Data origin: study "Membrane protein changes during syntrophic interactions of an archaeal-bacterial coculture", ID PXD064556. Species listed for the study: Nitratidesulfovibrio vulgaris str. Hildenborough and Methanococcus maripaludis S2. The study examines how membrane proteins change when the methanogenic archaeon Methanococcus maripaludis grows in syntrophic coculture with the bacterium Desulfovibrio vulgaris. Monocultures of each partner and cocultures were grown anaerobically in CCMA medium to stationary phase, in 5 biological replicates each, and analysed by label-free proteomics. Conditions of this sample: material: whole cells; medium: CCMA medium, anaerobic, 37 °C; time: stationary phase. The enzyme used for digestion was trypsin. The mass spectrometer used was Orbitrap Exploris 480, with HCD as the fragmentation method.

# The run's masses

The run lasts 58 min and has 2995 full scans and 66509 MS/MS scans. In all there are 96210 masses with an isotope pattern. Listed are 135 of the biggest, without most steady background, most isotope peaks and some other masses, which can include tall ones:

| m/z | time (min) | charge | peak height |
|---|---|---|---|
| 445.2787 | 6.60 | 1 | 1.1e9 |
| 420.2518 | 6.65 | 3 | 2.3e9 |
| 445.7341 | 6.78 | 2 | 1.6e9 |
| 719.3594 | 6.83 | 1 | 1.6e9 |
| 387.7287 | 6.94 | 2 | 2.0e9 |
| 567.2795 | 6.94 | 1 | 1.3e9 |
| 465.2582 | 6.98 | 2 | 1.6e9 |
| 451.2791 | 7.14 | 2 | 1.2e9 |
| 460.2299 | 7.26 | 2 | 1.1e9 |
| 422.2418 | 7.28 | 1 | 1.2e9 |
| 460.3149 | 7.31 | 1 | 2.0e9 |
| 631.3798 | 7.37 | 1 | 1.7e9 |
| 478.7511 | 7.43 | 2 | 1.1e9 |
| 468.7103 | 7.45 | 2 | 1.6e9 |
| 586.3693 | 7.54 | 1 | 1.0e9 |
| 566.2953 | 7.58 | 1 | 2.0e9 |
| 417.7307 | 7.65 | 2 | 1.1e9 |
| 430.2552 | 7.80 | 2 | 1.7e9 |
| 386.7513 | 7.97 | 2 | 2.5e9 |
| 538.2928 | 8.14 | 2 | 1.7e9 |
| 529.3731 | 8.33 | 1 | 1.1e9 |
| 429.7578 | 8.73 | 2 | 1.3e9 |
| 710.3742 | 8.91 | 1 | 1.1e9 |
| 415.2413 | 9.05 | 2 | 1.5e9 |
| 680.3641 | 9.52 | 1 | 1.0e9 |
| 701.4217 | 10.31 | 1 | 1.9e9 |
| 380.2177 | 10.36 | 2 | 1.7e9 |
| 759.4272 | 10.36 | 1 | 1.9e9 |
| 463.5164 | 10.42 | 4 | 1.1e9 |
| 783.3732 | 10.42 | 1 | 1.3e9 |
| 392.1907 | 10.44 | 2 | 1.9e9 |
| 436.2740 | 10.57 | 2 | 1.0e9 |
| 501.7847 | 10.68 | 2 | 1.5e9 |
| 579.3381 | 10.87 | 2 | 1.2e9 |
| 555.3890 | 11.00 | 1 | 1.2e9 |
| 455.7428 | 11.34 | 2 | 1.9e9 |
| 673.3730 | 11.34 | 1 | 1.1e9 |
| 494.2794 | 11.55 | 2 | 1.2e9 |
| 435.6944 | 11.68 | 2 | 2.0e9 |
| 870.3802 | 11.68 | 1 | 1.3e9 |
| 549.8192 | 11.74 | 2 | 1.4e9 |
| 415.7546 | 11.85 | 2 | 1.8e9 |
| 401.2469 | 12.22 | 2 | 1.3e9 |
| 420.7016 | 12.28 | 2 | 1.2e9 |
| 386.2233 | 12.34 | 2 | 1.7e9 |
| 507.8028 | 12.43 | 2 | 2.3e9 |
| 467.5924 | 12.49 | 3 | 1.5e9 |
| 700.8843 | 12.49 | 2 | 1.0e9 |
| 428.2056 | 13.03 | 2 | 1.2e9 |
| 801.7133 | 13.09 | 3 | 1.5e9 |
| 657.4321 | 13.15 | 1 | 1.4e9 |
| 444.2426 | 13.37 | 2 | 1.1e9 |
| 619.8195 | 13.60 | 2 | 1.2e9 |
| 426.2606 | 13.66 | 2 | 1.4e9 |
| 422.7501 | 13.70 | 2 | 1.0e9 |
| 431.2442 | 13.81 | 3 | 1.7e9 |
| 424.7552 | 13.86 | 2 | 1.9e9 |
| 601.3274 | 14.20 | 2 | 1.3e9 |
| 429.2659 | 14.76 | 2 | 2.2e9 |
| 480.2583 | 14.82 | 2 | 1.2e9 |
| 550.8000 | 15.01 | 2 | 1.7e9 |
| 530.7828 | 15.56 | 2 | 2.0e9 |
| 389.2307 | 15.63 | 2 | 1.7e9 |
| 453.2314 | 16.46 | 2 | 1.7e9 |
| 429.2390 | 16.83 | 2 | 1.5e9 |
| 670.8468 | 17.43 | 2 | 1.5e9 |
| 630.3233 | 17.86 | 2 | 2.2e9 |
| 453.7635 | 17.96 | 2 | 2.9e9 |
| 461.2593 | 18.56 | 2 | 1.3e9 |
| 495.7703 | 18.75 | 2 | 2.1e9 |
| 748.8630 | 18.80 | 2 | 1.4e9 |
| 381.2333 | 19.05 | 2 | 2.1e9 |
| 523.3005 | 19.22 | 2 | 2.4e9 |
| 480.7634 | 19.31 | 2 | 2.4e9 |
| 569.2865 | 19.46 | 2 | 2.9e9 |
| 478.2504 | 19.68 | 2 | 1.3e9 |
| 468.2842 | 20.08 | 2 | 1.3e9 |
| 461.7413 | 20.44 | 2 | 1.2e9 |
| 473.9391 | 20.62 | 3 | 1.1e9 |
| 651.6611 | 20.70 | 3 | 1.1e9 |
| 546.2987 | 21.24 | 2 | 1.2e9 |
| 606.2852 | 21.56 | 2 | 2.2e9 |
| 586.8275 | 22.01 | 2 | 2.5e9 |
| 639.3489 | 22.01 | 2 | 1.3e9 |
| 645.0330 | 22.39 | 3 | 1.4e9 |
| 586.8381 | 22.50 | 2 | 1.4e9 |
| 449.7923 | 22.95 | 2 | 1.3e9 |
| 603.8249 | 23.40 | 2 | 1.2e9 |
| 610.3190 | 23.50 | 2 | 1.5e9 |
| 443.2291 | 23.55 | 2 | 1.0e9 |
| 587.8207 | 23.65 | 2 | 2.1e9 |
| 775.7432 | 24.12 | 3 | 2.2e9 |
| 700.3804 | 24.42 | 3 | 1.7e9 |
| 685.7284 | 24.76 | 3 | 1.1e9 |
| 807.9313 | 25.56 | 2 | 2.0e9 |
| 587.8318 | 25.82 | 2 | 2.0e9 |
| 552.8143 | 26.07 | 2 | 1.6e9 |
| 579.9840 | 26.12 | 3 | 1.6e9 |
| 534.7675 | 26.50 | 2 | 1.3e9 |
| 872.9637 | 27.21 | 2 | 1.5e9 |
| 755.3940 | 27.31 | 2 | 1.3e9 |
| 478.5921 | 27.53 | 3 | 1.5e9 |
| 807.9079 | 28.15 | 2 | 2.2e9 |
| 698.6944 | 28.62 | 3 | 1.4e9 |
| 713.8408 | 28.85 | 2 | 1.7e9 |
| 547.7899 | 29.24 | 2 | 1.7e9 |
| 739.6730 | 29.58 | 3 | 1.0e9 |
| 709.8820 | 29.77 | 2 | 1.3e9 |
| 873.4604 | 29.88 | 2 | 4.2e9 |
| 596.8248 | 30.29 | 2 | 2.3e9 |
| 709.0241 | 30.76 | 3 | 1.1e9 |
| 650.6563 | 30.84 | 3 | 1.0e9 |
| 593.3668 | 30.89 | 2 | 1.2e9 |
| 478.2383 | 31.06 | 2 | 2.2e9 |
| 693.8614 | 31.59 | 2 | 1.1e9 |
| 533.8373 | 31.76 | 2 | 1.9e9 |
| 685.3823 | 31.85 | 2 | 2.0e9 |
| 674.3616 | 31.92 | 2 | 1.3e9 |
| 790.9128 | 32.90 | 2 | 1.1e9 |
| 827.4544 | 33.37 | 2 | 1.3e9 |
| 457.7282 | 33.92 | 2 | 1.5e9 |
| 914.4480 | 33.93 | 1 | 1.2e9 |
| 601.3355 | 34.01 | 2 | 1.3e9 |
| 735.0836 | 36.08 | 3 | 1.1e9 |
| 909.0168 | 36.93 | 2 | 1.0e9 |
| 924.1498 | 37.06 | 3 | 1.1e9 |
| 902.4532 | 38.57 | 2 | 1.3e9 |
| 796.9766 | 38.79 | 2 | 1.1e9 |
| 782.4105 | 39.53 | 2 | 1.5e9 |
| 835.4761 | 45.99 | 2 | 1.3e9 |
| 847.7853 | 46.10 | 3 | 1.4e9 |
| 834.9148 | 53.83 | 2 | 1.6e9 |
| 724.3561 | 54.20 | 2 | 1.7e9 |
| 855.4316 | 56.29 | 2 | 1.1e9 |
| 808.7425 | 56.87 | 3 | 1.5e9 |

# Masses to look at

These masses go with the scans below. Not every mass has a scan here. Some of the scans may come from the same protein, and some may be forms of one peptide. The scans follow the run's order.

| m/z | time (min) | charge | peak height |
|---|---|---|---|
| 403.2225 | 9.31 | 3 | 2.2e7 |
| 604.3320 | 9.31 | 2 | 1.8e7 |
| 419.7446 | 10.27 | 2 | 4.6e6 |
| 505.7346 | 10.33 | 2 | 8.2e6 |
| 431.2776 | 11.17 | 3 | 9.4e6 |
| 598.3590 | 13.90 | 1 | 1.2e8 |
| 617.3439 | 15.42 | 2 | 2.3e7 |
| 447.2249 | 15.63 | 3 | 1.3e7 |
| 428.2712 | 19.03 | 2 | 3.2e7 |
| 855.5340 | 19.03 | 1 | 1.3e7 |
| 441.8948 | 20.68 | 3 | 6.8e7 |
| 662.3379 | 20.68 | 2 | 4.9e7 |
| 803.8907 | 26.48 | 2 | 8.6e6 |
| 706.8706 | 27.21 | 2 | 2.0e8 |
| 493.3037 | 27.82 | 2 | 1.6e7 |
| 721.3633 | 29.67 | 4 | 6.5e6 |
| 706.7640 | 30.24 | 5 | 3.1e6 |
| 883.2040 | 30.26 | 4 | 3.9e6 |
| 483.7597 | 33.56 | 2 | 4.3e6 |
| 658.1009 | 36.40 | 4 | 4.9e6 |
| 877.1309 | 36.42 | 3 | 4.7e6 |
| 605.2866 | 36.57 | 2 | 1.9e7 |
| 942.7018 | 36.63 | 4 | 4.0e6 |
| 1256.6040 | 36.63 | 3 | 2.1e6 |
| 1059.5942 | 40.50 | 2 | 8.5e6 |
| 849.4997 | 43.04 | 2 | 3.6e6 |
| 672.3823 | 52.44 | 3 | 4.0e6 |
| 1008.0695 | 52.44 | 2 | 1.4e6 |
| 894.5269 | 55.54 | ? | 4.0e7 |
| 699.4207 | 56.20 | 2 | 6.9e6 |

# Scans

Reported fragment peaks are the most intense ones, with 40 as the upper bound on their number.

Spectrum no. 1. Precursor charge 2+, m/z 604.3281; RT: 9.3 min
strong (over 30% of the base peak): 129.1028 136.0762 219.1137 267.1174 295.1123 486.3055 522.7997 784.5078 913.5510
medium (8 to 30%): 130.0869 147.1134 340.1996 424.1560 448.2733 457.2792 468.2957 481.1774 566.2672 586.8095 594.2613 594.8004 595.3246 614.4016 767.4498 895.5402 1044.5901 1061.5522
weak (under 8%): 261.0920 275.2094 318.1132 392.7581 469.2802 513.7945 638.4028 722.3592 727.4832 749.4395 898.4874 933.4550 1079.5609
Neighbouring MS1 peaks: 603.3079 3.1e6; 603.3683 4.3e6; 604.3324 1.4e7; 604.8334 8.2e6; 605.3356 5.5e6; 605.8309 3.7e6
Putative peptide: YMEGLKPNKK (90%)
Fragment assignments: y1 147.1134, y2 275.2094, y4 486.3055, y5 614.4016, y6 727.4832, y7 784.5078, y7++ 392.7581, y8 913.5510, y8++ 457.2792, y9 1044.5901, y9++ 522.7997, b2 295.1123, b3 424.1560, b4 481.1774, b5 594.2613, b6 722.3592, b8 933.4550, b9 1061.5522, y1-H2O 129.1028, y1-NH3 130.0869, y4-H2O 468.2957, y4-NH3 469.2802, y8-H2O 895.5402, y8-H2O++ 448.2733, y9-H2O++ 513.7945, a2 267.1174, a5 566.2672, parent-H2O++ 595.3246, int. ME 261.0920, int. MEG 318.1132, int. KPN 340.1996, Y immonium 136.0762

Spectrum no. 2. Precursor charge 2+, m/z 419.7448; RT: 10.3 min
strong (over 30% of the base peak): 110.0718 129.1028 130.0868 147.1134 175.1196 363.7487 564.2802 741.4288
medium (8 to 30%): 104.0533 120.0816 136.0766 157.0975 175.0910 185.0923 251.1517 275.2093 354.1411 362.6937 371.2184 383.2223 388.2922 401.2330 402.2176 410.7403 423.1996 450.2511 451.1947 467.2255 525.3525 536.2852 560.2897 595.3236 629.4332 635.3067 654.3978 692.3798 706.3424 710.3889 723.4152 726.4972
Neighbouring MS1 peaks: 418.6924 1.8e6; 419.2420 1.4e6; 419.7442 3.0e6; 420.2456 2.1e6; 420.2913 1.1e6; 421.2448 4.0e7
Putative peptide: unknown

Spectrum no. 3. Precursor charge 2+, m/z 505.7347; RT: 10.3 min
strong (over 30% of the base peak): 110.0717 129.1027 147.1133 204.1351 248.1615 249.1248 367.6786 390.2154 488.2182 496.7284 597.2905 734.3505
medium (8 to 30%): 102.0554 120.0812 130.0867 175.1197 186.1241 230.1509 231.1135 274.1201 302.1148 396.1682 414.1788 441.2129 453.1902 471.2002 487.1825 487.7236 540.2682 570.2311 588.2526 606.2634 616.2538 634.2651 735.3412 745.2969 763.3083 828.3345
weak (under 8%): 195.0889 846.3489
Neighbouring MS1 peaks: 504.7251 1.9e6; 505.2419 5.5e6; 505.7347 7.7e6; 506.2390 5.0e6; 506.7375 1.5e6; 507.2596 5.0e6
Putative peptide: EFHGYETK (99%)
Fragment assignments: y1 147.1133, y2 248.1615, y4 540.2682, y5 597.2905, y6 734.3505, y6++ 367.6786, y7++ 441.2129, b3 414.1788, b4 471.2002, b5 634.2651, b6 763.3083, y1-H2O 129.1027, y1-NH3 130.0867, y2-H2O 230.1509, b3-H2O 396.1682, b4-H2O 453.1902, b5-H2O 616.2538, b6-H2O 745.2969, b7-H2O 846.3489, a1 102.0554, a2 249.1248, parent-H2O++ 496.7284, int. HG 195.0889, H immonium 110.0717, F immonium 120.0812

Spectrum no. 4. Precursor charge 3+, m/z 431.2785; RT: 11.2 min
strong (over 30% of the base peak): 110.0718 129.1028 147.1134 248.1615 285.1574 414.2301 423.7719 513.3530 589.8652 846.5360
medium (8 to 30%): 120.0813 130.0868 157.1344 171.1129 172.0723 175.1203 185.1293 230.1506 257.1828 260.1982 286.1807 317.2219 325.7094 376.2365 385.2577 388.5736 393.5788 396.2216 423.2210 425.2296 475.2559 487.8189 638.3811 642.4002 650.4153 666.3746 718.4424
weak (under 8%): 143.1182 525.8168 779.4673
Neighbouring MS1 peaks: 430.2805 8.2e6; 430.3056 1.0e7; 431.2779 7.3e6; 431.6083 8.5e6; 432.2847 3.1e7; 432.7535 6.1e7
Putative peptide: LGFKPVHPIRK (90%)
Fragment assignments: y1 147.1134, y4 513.3530, y4++ 257.1828, y5 650.4153, y5++ 325.7094, y7 846.5360, y7++ 423.7719, y8++ 487.8189, y10++ 589.8652, y10+++ 393.5788, b2 171.1129, b6 642.4002, b7 779.4673, y1-H2O 129.1028, y1-NH3 130.0868, a2 143.1182, H immonium 110.0718, F immonium 120.0813

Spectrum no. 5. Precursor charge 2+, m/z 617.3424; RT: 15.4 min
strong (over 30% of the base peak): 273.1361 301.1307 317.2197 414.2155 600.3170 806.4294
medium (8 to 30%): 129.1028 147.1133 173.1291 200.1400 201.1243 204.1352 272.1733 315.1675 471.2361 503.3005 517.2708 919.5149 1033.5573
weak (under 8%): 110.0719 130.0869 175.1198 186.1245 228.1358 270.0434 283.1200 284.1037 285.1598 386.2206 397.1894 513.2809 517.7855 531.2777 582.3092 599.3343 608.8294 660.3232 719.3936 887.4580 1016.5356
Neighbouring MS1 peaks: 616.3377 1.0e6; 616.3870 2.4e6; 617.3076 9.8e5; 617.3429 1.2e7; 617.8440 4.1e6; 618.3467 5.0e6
Putative peptide: SLNISSDKLEK (99%)
Fragment assignments: y1 147.1133, y6 719.3936, y7 806.4294, y8 919.5149, y9 1033.5573, b2 201.1243, b3 315.1675, y1-H2O 129.1028, y1-NH3 130.0869, y9-NH3 1016.5356, b8-H2O++ 414.2155, a2 173.1291, parent-NH3++ 608.8294

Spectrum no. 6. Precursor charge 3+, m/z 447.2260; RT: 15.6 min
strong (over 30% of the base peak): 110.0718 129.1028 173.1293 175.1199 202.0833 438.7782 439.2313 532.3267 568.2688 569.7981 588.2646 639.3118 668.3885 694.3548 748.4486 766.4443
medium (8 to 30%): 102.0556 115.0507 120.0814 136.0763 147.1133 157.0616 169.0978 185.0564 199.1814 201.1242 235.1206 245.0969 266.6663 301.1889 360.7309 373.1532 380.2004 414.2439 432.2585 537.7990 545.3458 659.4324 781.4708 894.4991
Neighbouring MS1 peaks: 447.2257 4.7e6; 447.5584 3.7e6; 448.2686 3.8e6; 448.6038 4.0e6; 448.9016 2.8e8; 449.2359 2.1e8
Putative peptide: SNPM(ox)QPHPLFR (99%)
Fragment assignments: y1 175.1199, y4 532.3267, y4++ 266.6663, y6 766.4443, y7 894.4991, y9++ 569.7981, y9+++ 380.2004, b2 202.0833, y9-CH4SO++ 537.7990, b2-NH3 185.0564, int. PM(ox)Q 373.1532, H immonium 110.0718, F immonium 120.0814

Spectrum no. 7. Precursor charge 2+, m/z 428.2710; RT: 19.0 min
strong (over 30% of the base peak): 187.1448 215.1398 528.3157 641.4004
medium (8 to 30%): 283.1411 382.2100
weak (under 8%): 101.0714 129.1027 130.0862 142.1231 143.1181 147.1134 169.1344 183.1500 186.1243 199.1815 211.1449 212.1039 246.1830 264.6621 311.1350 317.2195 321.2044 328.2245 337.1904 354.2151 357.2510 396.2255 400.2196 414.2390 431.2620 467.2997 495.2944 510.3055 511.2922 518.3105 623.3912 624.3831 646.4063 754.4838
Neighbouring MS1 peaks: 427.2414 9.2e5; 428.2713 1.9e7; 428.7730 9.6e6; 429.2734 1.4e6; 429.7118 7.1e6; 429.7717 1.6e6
Putative peptide: TLIPNAVK (99%)
Fragment assignments: y1 147.1134, y2 246.1830, y3 317.2195, y4 431.2620, y5 528.3157, y5++ 264.6621, y6 641.4004, y6++ 321.2044, y7 754.4838, b2 215.1398, b3 328.2245, y1-H2O 129.1027, y1-NH3 130.0862, y4-NH3 414.2390, y5-NH3 511.2922, a2 187.1448, int. IP-CO 183.1500, int. IP 211.1449, int. PN 212.1039, int. PNA 283.1411, int. PNAV 382.2100, int. IPNA 396.2255

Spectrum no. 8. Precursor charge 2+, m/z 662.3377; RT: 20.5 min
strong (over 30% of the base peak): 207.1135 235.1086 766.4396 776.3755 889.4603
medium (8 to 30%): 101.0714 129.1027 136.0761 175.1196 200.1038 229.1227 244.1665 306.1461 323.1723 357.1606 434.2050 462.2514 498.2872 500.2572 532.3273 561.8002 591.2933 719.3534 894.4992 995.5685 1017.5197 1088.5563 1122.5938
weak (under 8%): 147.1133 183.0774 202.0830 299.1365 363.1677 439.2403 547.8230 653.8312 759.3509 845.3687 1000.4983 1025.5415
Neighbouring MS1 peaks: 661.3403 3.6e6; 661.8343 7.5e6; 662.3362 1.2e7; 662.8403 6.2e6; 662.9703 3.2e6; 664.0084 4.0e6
Relative to scan 6, the neutral mass is about 16.00 Da lighter. Shared peaks include that scan's b2, y1, y4, y6 and y7. Shifted by that mass, divided by the ion's charge: that scan's y9++ to 561.8002.
Putative peptide: SNPMQPHPLFR (95%)
Fragment assignments: y1 175.1196, y4 532.3273, y6 766.4396, y7 894.4992, y8 1025.5415, y9 1122.5938, y9++ 561.8002, b2 202.0830, b3 299.1365, y7-NH3++ 439.2403, parent-NH3++ 653.8312, int. PMQ 357.1606, Q immonium 101.0714
Probably mixed in: AYAQIGQEGVMR (2+), giving b2 235.1086, b3 306.1461, b4 434.2050, y4 462.2514, y5 591.2933, y6 719.3534, y7 776.3755, y8 889.4603, y9 1017.5197, y10 1088.5563

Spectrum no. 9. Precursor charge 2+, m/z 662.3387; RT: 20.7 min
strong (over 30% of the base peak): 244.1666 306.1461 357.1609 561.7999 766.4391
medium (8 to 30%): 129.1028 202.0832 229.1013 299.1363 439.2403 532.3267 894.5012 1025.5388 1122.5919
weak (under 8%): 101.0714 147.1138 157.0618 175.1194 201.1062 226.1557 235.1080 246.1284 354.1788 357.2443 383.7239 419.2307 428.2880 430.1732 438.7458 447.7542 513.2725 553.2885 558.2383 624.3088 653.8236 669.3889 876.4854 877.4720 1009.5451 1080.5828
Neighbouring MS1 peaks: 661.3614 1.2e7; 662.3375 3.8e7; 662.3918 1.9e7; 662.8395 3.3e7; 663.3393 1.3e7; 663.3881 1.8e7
The same precursor as scan 8 and at about the same time. Shared peaks include that scan's b3, y1, y4, y6, y7, y8, y9 and y9++.
Putative peptide: SNPMQPHPLFR (99%)
Fragment assignments: y1 175.1194, y4 532.3267, y5 669.3889, y6 766.4391, y6++ 383.7239, y7 894.5012, y7++ 447.7542, y8 1025.5388, y8++ 513.2725, y9 1122.5919, y9++ 561.7999, b2 202.0832, b3 299.1363, b4 430.1732, b5 558.2383, y7-NH3 877.4720, y7-NH3++ 439.2403, y9-NH3++ 553.2885, parent-NH3++ 653.8236, int. PM-CO 201.1062, int. PM 229.1013, int. PMQ 357.1609, Q immonium 101.0714

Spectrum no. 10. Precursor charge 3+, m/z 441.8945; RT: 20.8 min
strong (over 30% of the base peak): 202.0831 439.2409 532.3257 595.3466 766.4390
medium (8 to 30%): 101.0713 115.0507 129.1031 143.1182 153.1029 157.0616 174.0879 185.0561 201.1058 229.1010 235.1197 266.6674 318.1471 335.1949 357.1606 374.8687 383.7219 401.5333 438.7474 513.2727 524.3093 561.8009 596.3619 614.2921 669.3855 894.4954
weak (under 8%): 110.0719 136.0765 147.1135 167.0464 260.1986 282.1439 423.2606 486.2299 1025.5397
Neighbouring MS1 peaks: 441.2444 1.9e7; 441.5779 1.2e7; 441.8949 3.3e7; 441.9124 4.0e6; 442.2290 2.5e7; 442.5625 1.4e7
Same neutral mass as scan 8, at another charge and at about the same time. Shared peaks include scan 8's b2, y4, y6, y7, y8 and y9++.
Putative peptide: SNPMQPHPLFR (99%)
Fragment assignments: y4 532.3257, y4++ 266.6674, y5 669.3855, y5++ 335.1949, y6 766.4390, y6++ 383.7219, y7 894.4954, y8 1025.5397, y8++ 513.2727, y9++ 561.8009, y9+++ 374.8687, b2 202.0831, y7-NH3++ 439.2409, b2-NH3 185.0561, a2 174.0879, int. PM-CO 201.1058, int. PM 229.1010, int. PH 235.1197, int. PMQ 357.1606, Q immonium 101.0713, H immonium 110.0719
Probably mixed in: GGKADGAGIATYLK (3+), giving b2 115.0507, y1 147.1135, y2 260.1986, y3 423.2606, b6 486.2299, y4 524.3093, y5 595.3466, b8 614.2921

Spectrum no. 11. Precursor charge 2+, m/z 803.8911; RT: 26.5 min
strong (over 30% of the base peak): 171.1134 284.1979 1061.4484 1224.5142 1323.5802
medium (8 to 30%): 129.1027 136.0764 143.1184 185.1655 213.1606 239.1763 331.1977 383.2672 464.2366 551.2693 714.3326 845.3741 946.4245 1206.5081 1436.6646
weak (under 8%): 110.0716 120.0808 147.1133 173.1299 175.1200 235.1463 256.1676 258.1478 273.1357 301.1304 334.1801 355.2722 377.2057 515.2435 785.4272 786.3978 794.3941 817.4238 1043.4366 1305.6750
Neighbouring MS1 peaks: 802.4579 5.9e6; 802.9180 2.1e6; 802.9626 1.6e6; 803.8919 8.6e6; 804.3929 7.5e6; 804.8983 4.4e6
Putative peptide: AVIVYDTMYSSTEK (99%)
Fragment assignments: y1 147.1133, y3 377.2057, y4 464.2366, y5 551.2693, y6 714.3326, y7 845.3741, y8 946.4245, y9 1061.4484, y10 1224.5142, y11 1323.5802, y12 1436.6646, b2 171.1134, b3 284.1979, b4 383.2672, y1-H2O 129.1027, y2-H2O 258.1478, y9-H2O 1043.4366, y10-H2O 1206.5081, a2 143.1184, a4 355.2722, int. VI-CO 185.1655, int. VI 213.1606, Y immonium 136.0764

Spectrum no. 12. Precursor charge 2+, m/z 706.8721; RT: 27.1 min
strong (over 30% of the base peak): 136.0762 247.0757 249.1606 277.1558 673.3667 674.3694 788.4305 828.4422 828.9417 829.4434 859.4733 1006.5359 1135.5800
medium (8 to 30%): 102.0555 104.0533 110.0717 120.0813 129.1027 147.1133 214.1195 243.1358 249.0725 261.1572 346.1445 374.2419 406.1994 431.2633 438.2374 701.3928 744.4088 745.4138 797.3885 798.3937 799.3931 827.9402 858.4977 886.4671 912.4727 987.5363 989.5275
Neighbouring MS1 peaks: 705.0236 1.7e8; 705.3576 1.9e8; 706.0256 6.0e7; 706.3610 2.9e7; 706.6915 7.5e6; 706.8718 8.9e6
Putative peptide: YLEFASNNVINK selected as M+1 (99%)
Fragment assignments: y1 147.1133, y2 261.1572, y3 374.2419, y6 701.3928, y7 788.4305, y8 859.4733, y9 1006.5359, y10 1135.5800, b2 277.1558, b3 406.1994, y1-H2O 129.1027, a2 249.1606, int. NV 214.1195, int. LE 243.1358, E immonium 102.0555, F immonium 120.0813, Y immonium 136.0762

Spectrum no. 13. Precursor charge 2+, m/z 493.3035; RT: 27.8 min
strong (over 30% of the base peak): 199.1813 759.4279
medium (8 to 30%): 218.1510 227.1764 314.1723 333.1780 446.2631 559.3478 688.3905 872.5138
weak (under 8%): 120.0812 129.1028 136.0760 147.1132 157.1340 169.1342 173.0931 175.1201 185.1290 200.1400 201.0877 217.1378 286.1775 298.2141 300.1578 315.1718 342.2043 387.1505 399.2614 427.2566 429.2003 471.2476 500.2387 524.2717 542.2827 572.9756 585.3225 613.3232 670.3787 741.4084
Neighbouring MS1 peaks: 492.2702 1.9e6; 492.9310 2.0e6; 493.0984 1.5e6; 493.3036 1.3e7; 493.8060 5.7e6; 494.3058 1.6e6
Putative peptide: IIAEILDAK (99%)
Fragment assignments: y1 147.1132, y2 218.1510, y3 333.1780, y4 446.2631, y5 559.3478, y6 688.3905, y7 759.4279, y8 872.5138, b2 227.1764, b3 298.2141, b4 427.2566, y1-H2O 129.1028, y2-H2O 200.1400, y6-H2O 670.3787, a2 199.1813, a4 399.2614, int. IA-CO 157.1340, int. AE-CO 173.0931, int. IA 185.1290, int. AE 201.0877, int. LDA 300.1578, int. IAE 314.1723, int. ILD 342.2043, int. EILD 471.2476

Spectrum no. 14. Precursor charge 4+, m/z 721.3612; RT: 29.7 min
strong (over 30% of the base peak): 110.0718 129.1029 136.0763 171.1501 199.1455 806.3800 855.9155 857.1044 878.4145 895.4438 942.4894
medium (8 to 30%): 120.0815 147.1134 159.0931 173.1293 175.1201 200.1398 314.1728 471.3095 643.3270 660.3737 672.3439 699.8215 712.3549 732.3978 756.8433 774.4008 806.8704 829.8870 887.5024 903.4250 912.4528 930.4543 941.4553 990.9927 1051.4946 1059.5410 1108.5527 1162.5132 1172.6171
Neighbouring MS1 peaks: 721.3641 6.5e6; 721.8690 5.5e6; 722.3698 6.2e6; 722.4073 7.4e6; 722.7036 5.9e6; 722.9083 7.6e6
Putative peptide: VVDPEKIDYIVVNHVEMDHSSSLEK (90%)
Fragment assignments: y1 147.1134, y10 1162.5132, y12++ 699.8215, y13++ 756.8433, y14++ 806.3800, y15++ 855.9155, y16++ 912.4528, y18++ 1051.4946, y22+++ 857.1044, y23+++ 895.4438, b2 199.1455, b3 314.1728, b9 1059.5410, b10 1172.6171, y1-H2O 129.1029, b19-NH3++ 1108.5527, a2 171.1501, H immonium 110.0718, Y immonium 136.0763

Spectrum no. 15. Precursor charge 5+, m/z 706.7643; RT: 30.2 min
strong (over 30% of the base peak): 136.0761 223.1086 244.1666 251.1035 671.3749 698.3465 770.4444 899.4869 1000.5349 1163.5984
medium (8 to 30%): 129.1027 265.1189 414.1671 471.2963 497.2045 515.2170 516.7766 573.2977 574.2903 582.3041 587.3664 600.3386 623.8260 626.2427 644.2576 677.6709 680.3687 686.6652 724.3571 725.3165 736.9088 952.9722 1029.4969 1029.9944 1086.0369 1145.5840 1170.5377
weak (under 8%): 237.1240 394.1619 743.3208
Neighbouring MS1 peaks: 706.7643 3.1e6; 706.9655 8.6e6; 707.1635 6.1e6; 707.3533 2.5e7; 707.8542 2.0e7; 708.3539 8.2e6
Putative peptide: AKEHLELHYNTKDWEYIIVDSGDSVNIGKR (30%); else AKEHLELHYNTKDWEYILVDSGDSVNIGKR (30%)
Fragment assignments (top candidate): y5 587.3664, y10++ 516.7766, y11++ 574.2903, y12++ 623.8260, y13++ 680.3687, y14++ 736.9088, b16++ 1029.4969, b16+++ 686.6652, b17++ 1086.0369, b17+++ 724.3571, Y immonium 136.0761, b16++ iso1 1029.9944
Probably mixed in: SYYTEVAENLPK (2+), giving y2 244.1666, b2 251.1035, b3 414.1671, y4 471.2963, b4 515.2170, y5 600.3386, b5 644.2576, y6 671.3749, y7 770.4444, y8 899.4869, y9 1000.5349, y10 1163.5984, b10 1170.5377

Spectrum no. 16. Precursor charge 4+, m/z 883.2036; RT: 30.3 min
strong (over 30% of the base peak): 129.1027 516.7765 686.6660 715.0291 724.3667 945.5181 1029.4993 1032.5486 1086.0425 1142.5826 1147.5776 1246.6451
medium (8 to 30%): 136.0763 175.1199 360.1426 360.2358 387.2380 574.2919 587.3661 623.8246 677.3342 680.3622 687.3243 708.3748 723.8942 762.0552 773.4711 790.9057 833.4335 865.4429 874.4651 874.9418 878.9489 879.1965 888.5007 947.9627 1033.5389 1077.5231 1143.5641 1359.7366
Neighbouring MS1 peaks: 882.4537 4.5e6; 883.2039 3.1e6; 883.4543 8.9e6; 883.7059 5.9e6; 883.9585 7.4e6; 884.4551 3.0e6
Putative peptide: AKEHLELHYNTKDWEYIIVDSGDSVNIGKR (45%); else AKEHLELHYNTKDWEYILVDSGDSVNIGKR (45%)
Fragment assignments (top candidate): y1 175.1199, y3 360.2358, y5 587.3661, y7 773.4711, y7++ 387.2380, y8 888.5007, y9 945.5181, y10 1032.5486, y10++ 516.7765, y11 1147.5776, y11++ 574.2919, y12 1246.6451, y12++ 623.8246, y13 1359.7366, y13++ 680.3622, y29++++ 865.4429, b6 708.3748, b15++ 947.9627, b16++ 1029.4993, b16+++ 686.6660, b17++ 1086.0425, b17+++ 724.3667, b18++ 1142.5826, b18+++ 762.0552, b17-NH3++ 1077.5231, parent-NH3++++ 878.9489, Y immonium 136.0763, parent-NH3++++ iso1 879.1965

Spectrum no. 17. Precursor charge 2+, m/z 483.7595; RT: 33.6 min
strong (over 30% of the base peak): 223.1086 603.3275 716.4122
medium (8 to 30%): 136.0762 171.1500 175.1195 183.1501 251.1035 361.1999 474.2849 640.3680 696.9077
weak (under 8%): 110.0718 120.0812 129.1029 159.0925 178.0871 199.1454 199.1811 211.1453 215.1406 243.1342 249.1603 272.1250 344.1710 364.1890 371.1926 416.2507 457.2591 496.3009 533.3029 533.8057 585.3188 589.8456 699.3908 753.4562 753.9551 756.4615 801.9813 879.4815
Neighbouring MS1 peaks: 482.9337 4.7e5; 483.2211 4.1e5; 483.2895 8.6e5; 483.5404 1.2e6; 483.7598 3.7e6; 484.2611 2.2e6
Putative peptide: SYLELWR (99%)
Fragment assignments: y1 175.1195, y2 361.1999, y3 474.2849, y4 603.3275, y5 716.4122, y6 879.4815, b2 251.1035, b3 364.1890, y2-NH3 344.1710, y3-NH3 457.2591, y4-H2O 585.3188, y5-NH3 699.3908, a2 223.1086, int. LE-CO 215.1406, int. LE 243.1342, Y immonium 136.0762, W immonium 159.0925

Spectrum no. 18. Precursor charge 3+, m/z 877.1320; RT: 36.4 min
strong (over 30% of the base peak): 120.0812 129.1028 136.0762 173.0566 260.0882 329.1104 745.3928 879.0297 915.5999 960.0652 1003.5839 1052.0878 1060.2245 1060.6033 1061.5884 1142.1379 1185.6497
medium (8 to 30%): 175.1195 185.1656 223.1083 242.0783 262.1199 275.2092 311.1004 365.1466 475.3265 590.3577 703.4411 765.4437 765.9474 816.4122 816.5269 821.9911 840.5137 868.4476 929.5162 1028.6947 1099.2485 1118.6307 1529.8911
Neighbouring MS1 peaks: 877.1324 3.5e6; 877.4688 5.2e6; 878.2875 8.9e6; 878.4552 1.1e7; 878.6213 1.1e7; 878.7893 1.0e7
Putative peptide: DGSSYNSYLIEDEKIVLIDTVKK (99%)
Fragment assignments: y2 275.2092, y4 475.3265, y5 590.3577, y6 703.4411, y7 816.5269, y8 915.5999, y13 1529.8911, y13++ 765.4437, y14++ 821.9911, y16++ 960.0652, y17++ 1003.5839, y18++ 1060.6033, y19++ 1142.1379, y20++ 1185.6497, b2 173.0566, b3 260.0882, y1-H2O 129.1028, y18-NH3++ 1052.0878, b3-H2O 242.0783, b4-H2O 329.1104, int. SYN 365.1466, Y immonium 136.0762, y13++ iso1 765.9474

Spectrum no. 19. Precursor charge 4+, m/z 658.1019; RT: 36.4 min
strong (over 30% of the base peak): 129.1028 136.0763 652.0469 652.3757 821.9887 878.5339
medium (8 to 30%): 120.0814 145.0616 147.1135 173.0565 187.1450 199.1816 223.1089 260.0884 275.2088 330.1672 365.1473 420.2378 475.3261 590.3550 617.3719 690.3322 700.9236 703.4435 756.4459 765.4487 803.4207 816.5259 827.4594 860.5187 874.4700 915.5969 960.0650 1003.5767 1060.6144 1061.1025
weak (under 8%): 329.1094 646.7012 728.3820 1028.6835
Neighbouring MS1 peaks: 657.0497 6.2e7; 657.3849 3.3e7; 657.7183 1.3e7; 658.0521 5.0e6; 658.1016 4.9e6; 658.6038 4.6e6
The same neutral mass as scan 18, in a different charge state and at about the same time. Recurring here: that scan's y6, y7, y8, y13++, y14++, y16++, y17++ and y18++.
Putative peptide: DGSSYNSYLIEDEKIVLIDTVKK (99%)
Fragment assignments: y1 147.1135, y2 275.2088, y4 475.3261, y5 590.3550, y6 703.4435, y7 816.5259, y8 915.5969, y9 1028.6835, y12++ 700.9236, y13++ 765.4487, y14++ 821.9887, y15++ 878.5339, y16++ 960.0650, y17++ 1003.5767, y18++ 1060.6144, b2 173.0565, b3 260.0884, y1-H2O 129.1028, y13-H2O++ 756.4459, b4-H2O 329.1094, a2 145.0616, int. IDT 330.1672, int. SYN 365.1473, Y immonium 136.0763

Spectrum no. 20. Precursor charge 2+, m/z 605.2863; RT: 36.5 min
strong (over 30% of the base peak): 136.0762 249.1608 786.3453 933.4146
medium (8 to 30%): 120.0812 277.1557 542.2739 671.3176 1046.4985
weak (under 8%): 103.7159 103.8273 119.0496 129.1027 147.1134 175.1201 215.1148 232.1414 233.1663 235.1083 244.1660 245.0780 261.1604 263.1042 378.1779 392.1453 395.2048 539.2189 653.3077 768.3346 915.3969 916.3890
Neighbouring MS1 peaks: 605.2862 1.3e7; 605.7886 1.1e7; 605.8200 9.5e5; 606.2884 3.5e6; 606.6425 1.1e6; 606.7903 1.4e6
Putative peptide: YLFDEFYGR (99%)
Fragment assignments: y1 175.1201, y2 232.1414, y3 395.2048, y4 542.2739, y5 671.3176, y6 786.3453, y7 933.4146, y8 1046.4985, b2 277.1557, y2-NH3 215.1148, y3-NH3 378.1779, y5-H2O 653.3077, y6-H2O 768.3346, y7-H2O 915.3969, y7-NH3 916.3890, a2 249.1608, int. LF-CO 233.1663, int. FD-CO 235.1083, int. DE 245.0780, int. LF 261.1604, int. FD 263.1042, int. FDE 392.1453, int. FDEF 539.2189, F immonium 120.0812, Y immonium 136.0762

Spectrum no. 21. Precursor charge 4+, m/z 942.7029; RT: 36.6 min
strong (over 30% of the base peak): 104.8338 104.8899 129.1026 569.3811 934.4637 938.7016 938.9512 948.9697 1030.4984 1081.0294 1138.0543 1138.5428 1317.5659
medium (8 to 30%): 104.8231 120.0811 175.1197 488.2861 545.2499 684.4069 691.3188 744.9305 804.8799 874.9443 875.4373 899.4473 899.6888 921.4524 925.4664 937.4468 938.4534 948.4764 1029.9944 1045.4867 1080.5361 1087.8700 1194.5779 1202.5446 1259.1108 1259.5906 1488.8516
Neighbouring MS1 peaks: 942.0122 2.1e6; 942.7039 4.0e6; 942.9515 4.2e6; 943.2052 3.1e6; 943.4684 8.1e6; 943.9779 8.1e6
Putative peptide: SSGFEKEETKEQIDTYFNGIDRDFQVTDEALR (90%)
Fragment assignments: y1 175.1197, y4 488.2861, y15++ 874.9443, y16++ 948.4764, y17++ 1029.9944, y18++ 1080.5361, y19++ 1138.0543, y20++ 1194.5779, b14++ 804.8799, parent-NH3++++ 938.4534, F immonium 120.0811, parent-NH3++++ iso1 938.7016, parent-NH3++++ iso2 938.9512, y16++ iso1 948.9697, y17++ iso1 1030.4984, y18++ iso1 1081.0294

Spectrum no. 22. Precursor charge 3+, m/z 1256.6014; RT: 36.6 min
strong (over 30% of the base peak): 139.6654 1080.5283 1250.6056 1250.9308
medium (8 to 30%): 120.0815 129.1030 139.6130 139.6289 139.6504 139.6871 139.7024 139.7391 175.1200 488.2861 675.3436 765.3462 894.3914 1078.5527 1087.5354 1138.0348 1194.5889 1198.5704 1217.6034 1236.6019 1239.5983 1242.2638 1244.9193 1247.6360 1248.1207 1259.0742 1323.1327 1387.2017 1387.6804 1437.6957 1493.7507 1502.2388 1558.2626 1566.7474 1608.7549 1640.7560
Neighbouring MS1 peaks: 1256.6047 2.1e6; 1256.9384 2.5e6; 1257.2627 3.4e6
Same neutral mass as scan 21, at another charge and at about the same time. The peaks in common include scan 21's y1, y4, y18++, y19++ and y20++.
Putative peptide: SSGFEKEETKEQIDTYFNGIDRDFQVTDEALR (90%)
Fragment assignments: y1 175.1200, y4 488.2861, y9 1078.5527, y11++ 675.3436, y18++ 1080.5283, y19++ 1138.0348, y20++ 1194.5889, y22++ 1323.1327, y23++ 1387.2017, y24++ 1437.6957, y25++ 1502.2388, y26++ 1566.7474, b7 765.3462, b8 894.3914, b14 1608.7549, b28++ 1640.7560, y26-NH3++ 1558.2626, parent-H2O+++ 1250.6056, parent-NH3+++ 1250.9308, F immonium 120.0815

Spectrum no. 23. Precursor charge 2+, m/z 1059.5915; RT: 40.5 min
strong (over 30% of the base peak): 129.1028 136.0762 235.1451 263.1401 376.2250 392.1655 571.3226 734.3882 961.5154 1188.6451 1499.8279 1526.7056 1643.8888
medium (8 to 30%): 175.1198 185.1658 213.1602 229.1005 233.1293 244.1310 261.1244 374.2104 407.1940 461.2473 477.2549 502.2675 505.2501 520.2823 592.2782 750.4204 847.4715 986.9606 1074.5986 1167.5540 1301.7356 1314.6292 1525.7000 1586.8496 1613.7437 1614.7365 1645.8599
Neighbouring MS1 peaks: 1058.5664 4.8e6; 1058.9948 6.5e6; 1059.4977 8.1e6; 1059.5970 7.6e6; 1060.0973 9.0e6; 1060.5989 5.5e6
Putative peptide: YVLVGSPTLNINLYPEVAR (99%)
Fragment assignments: y1 175.1198, y5 571.3226, y6 734.3882, y7 847.4715, y8 961.5154, y9 1074.5986, y10 1188.6451, y11 1301.7356, y13 1499.8279, y13++ 750.4204, y14 1586.8496, y15 1643.8888, b2 263.1401, b3 376.2250, a2 235.1451, int. VL-CO 185.1658, int. VL 213.1602, int. YP-CO 233.1293, int. VGS 244.1310, int. YP 261.1244, int. LYP 374.2104, Y immonium 136.0762

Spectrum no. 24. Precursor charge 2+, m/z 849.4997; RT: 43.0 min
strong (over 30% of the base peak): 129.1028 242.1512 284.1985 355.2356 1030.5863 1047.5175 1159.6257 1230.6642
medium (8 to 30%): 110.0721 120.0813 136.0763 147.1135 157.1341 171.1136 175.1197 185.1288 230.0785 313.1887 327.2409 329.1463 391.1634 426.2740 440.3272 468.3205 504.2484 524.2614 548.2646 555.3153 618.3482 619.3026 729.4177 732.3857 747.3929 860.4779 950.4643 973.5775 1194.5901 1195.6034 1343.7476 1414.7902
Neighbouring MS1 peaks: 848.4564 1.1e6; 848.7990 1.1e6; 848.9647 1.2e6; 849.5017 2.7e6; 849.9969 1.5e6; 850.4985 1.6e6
Putative peptide: IGLAIAEGLIESGVEVK (90%)
Fragment assignments: y1 147.1135, y6 618.3482, y7 747.3929, y8 860.4779, y10 1030.5863, y11 1159.6257, y12 1230.6642, y13 1343.7476, y14 1414.7902, b2 171.1136, b3 284.1985, b4 355.2356, b5 468.3205, y1-H2O 129.1028, a4 327.2409, a5 440.3272, int. LA-CO 157.1341, int. LA 185.1288, int. GLA 242.1512
Probably mixed in: NDVTPPPHEPGLLPVWLSEKGANLVIAGGMGAR (4+), giving y1 175.1197, b2 230.0785, b3 329.1463, y6 548.2646, y7 619.3026, y8 732.3857

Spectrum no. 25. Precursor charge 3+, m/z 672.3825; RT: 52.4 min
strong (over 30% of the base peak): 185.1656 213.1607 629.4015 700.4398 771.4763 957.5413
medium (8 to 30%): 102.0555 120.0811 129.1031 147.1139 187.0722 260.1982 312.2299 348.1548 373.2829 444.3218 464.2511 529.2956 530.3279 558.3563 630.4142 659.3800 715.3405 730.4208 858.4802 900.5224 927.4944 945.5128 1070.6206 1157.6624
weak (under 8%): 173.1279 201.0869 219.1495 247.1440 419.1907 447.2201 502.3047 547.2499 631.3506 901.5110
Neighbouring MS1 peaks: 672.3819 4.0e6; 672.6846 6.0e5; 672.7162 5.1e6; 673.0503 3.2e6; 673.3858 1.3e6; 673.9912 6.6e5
Putative peptide: VIVFAEAQSLGEAAANALLK (99%)
Fragment assignments: y1 147.1139, y2 260.1982, y3 373.2829, y4 444.3218, y6 629.4015, y7 700.4398, y8 771.4763, y9 900.5224, y10 957.5413, y11 1070.6206, y12 1157.6624, b2 213.1607, b3 312.2299, b6 659.3800, b7 730.4208, b8 858.4802, b9 945.5128, y1-H2O 129.1031, b9-H2O 927.4944, a2 185.1656, int. GE 187.0722, int. AE 201.0869, int. VF-CO 219.1495, int. VF 247.1440, int. FAE 348.1548, E immonium 102.0555, F immonium 120.0811

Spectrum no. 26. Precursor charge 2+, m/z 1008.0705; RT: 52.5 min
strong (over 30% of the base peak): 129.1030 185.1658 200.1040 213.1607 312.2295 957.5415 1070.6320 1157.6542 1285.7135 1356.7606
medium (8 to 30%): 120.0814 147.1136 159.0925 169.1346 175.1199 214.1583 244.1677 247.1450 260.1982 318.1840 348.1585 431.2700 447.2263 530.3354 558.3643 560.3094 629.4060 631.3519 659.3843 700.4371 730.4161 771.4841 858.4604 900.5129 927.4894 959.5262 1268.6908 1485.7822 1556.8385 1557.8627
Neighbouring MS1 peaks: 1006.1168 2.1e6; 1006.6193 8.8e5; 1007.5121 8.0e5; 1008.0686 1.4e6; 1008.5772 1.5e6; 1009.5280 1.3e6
Same neutral mass as scan 25, in a different charge state and at about the same time. Recurring here: scan 25's y2, y6, y7, y8, y9, y10, y11 and y12.
Putative peptide: VIVFAEAQSLGEAAANALLK (99%)
Fragment assignments: y1 147.1136, y2 260.1982, y5 558.3643, y6 629.4060, y7 700.4371, y8 771.4841, y9 900.5129, y10 957.5415, y11 1070.6320, y12 1157.6542, y13 1285.7135, y14 1356.7606, y15 1485.7822, y16 1556.8385, b2 213.1607, b3 312.2295, b5 530.3354, b6 659.3843, b7 730.4161, y1-H2O 129.1030, y13-NH3 1268.6908, b9-H2O 927.4894, a2 185.1658, int. AQ 200.1040, int. VF 247.1450, int. VFA 318.1840, int. FAE 348.1585, int. IVFA 431.2700, int. VFAE 447.2263, F immonium 120.0814

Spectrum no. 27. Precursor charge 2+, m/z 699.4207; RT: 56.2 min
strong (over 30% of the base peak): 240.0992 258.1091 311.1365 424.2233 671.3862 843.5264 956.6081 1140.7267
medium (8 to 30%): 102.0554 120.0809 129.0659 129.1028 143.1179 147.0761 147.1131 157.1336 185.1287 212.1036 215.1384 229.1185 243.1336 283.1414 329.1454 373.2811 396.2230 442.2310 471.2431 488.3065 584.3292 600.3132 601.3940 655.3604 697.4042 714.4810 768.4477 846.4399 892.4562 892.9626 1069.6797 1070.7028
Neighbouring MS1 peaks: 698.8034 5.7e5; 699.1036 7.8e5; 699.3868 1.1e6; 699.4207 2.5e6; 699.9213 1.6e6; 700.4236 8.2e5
Putative peptide: EQALLELLDLLK (99%)
Fragment assignments: y1 147.1131, y3 373.2811, y4 488.3065, y5 601.3940, y6 714.4810, y7 843.5264, y8 956.6081, y9 1069.6797, y10 1140.7267, b2 258.1091, b3 329.1454, b4 442.2310, y1-H2O 129.1028, b2-H2O 240.0992, b3-H2O 311.1365, b4-H2O 424.2233, a1 102.0554, int. AL-CO 157.1336, int. AL 185.1287, int. LE-CO 215.1384, int. LD 229.1185, int. LE 243.1336, int. ELLD 471.2431

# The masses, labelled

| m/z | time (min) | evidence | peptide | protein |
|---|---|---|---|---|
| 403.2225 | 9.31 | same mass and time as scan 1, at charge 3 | YMEGLKPNKK | Flavodoxin:Beta-lactamase-like (Q6LY31) |
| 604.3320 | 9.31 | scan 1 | YMEGLKPNKK | Flavodoxin:Beta-lactamase-like (Q6LY31) |
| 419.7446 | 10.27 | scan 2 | unlabelled | - |
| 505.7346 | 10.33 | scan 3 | EFHGYETK | Flavodoxin:Beta-lactamase-like (Q6LY31) |
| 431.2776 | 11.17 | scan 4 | LGFKPVHPIRK | RNA-binding region RNP-1 (RNA recognition motif):Adenylate cyclase (Q6LYC7) |
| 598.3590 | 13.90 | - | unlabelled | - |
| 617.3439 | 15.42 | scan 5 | SLNISSDKLEK | RNA-binding region RNP-1 (RNA recognition motif):Adenylate cyclase (Q6LYC7) |
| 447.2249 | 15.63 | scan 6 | SNPM(ox)QPHPLFR | pyrG |
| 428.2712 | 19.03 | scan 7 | TLIPNAVK | Flavodoxin:Beta-lactamase-like (Q6LY31) |
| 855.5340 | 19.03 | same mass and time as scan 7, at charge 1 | TLIPNAVK | Flavodoxin:Beta-lactamase-like (Q6LY31) |
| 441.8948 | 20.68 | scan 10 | SNPMQPHPLFR | pyrG |
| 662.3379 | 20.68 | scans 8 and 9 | SNPMQPHPLFR | pyrG |
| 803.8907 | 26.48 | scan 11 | AVIVYDTMYSSTEK | Flavodoxin:Beta-lactamase-like (Q6LY31) |
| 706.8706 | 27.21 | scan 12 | YLEFASNNVINK selected as M+1 | Flavodoxin:Beta-lactamase-like (Q6LY31) |
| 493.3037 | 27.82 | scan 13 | IIAEILDAK | Flavodoxin:Beta-lactamase-like (Q6LY31) |
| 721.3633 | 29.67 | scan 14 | VVDPEKIDYIVVNHVEMDHSSSLEK | Flavodoxin:Beta-lactamase-like (Q6LY31) |
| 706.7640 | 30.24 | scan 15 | AKEHLELHYNTKDWEYIIVDSGDSVNIGKR (only a guess) | Flavodoxin:Beta-lactamase-like (Q6LY31), if the peptide is right |
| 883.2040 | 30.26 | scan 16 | AKEHLELHYNTKDWEYIIVDSGDSVNIGKR (I or L uncertain) | Flavodoxin:Beta-lactamase-like (Q6LY31) |
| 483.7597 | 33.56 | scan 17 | SYLELWR | RNA-binding region RNP-1 (RNA recognition motif):Adenylate cyclase (Q6LYC7) |
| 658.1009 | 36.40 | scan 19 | DGSSYNSYLIEDEKIVLIDTVKK | Flavodoxin:Beta-lactamase-like (Q6LY31) |
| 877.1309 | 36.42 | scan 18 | DGSSYNSYLIEDEKIVLIDTVKK | Flavodoxin:Beta-lactamase-like (Q6LY31) |
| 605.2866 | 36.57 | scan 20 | YLFDEFYGR | Flavodoxin:Beta-lactamase-like (Q6LY31) |
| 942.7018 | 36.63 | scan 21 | SSGFEKEETKEQIDTYFNGIDRDFQVTDEALR | RNA-binding region RNP-1 (RNA recognition motif):Adenylate cyclase (Q6LYC7) |
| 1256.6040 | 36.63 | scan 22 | SSGFEKEETKEQIDTYFNGIDRDFQVTDEALR | RNA-binding region RNP-1 (RNA recognition motif):Adenylate cyclase (Q6LYC7) |
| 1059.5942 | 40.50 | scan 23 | YVLVGSPTLNINLYPEVAR | Flavodoxin:Beta-lactamase-like (Q6LY31) |
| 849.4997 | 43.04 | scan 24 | IGLAIAEGLIESGVEVK | Flavodoxin:Beta-lactamase-like (Q6LY31) |
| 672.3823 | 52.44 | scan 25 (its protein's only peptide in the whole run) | VIVFAEAQSLGEAAANALLK | DNA polymerase III, delta prime subunit, putative (Q725L0) (rests on one peptide) |
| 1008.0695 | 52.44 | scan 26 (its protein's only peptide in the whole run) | VIVFAEAQSLGEAAANALLK | DNA polymerase III, delta prime subunit, putative (Q725L0) (rests on one peptide) |
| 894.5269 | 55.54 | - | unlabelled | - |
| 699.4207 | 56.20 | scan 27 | EQALLELLDLLK | RNA-binding region RNP-1 (RNA recognition motif):Adenylate cyclase (Q6LYC7) |

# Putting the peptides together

- Scans 1, 3, 7, 11, 12, 13, 14, 16, 18, 19, 20, 23 and 24: 12 peptides of Flavodoxin:Beta-lactamase-like (MMP1162, Q6LY31, Methanococcus maripaludis). These scans cover residues 21-60, 64-88, 103-132, 198-205, 234-276, 288-315 and 319-328 of its 387 residues. Scan 15 may belong here too.
- Scans 4, 5, 17, 21, 22 and 27: 5 peptides of RNA-binding region RNP-1 (RNA recognition motif):Adenylate cyclase (MMP1064, Q6LYC7, Methanococcus maripaludis). These scans cover residues 24-55, 105-115, 152-174 and 176-182 of its 187 residues.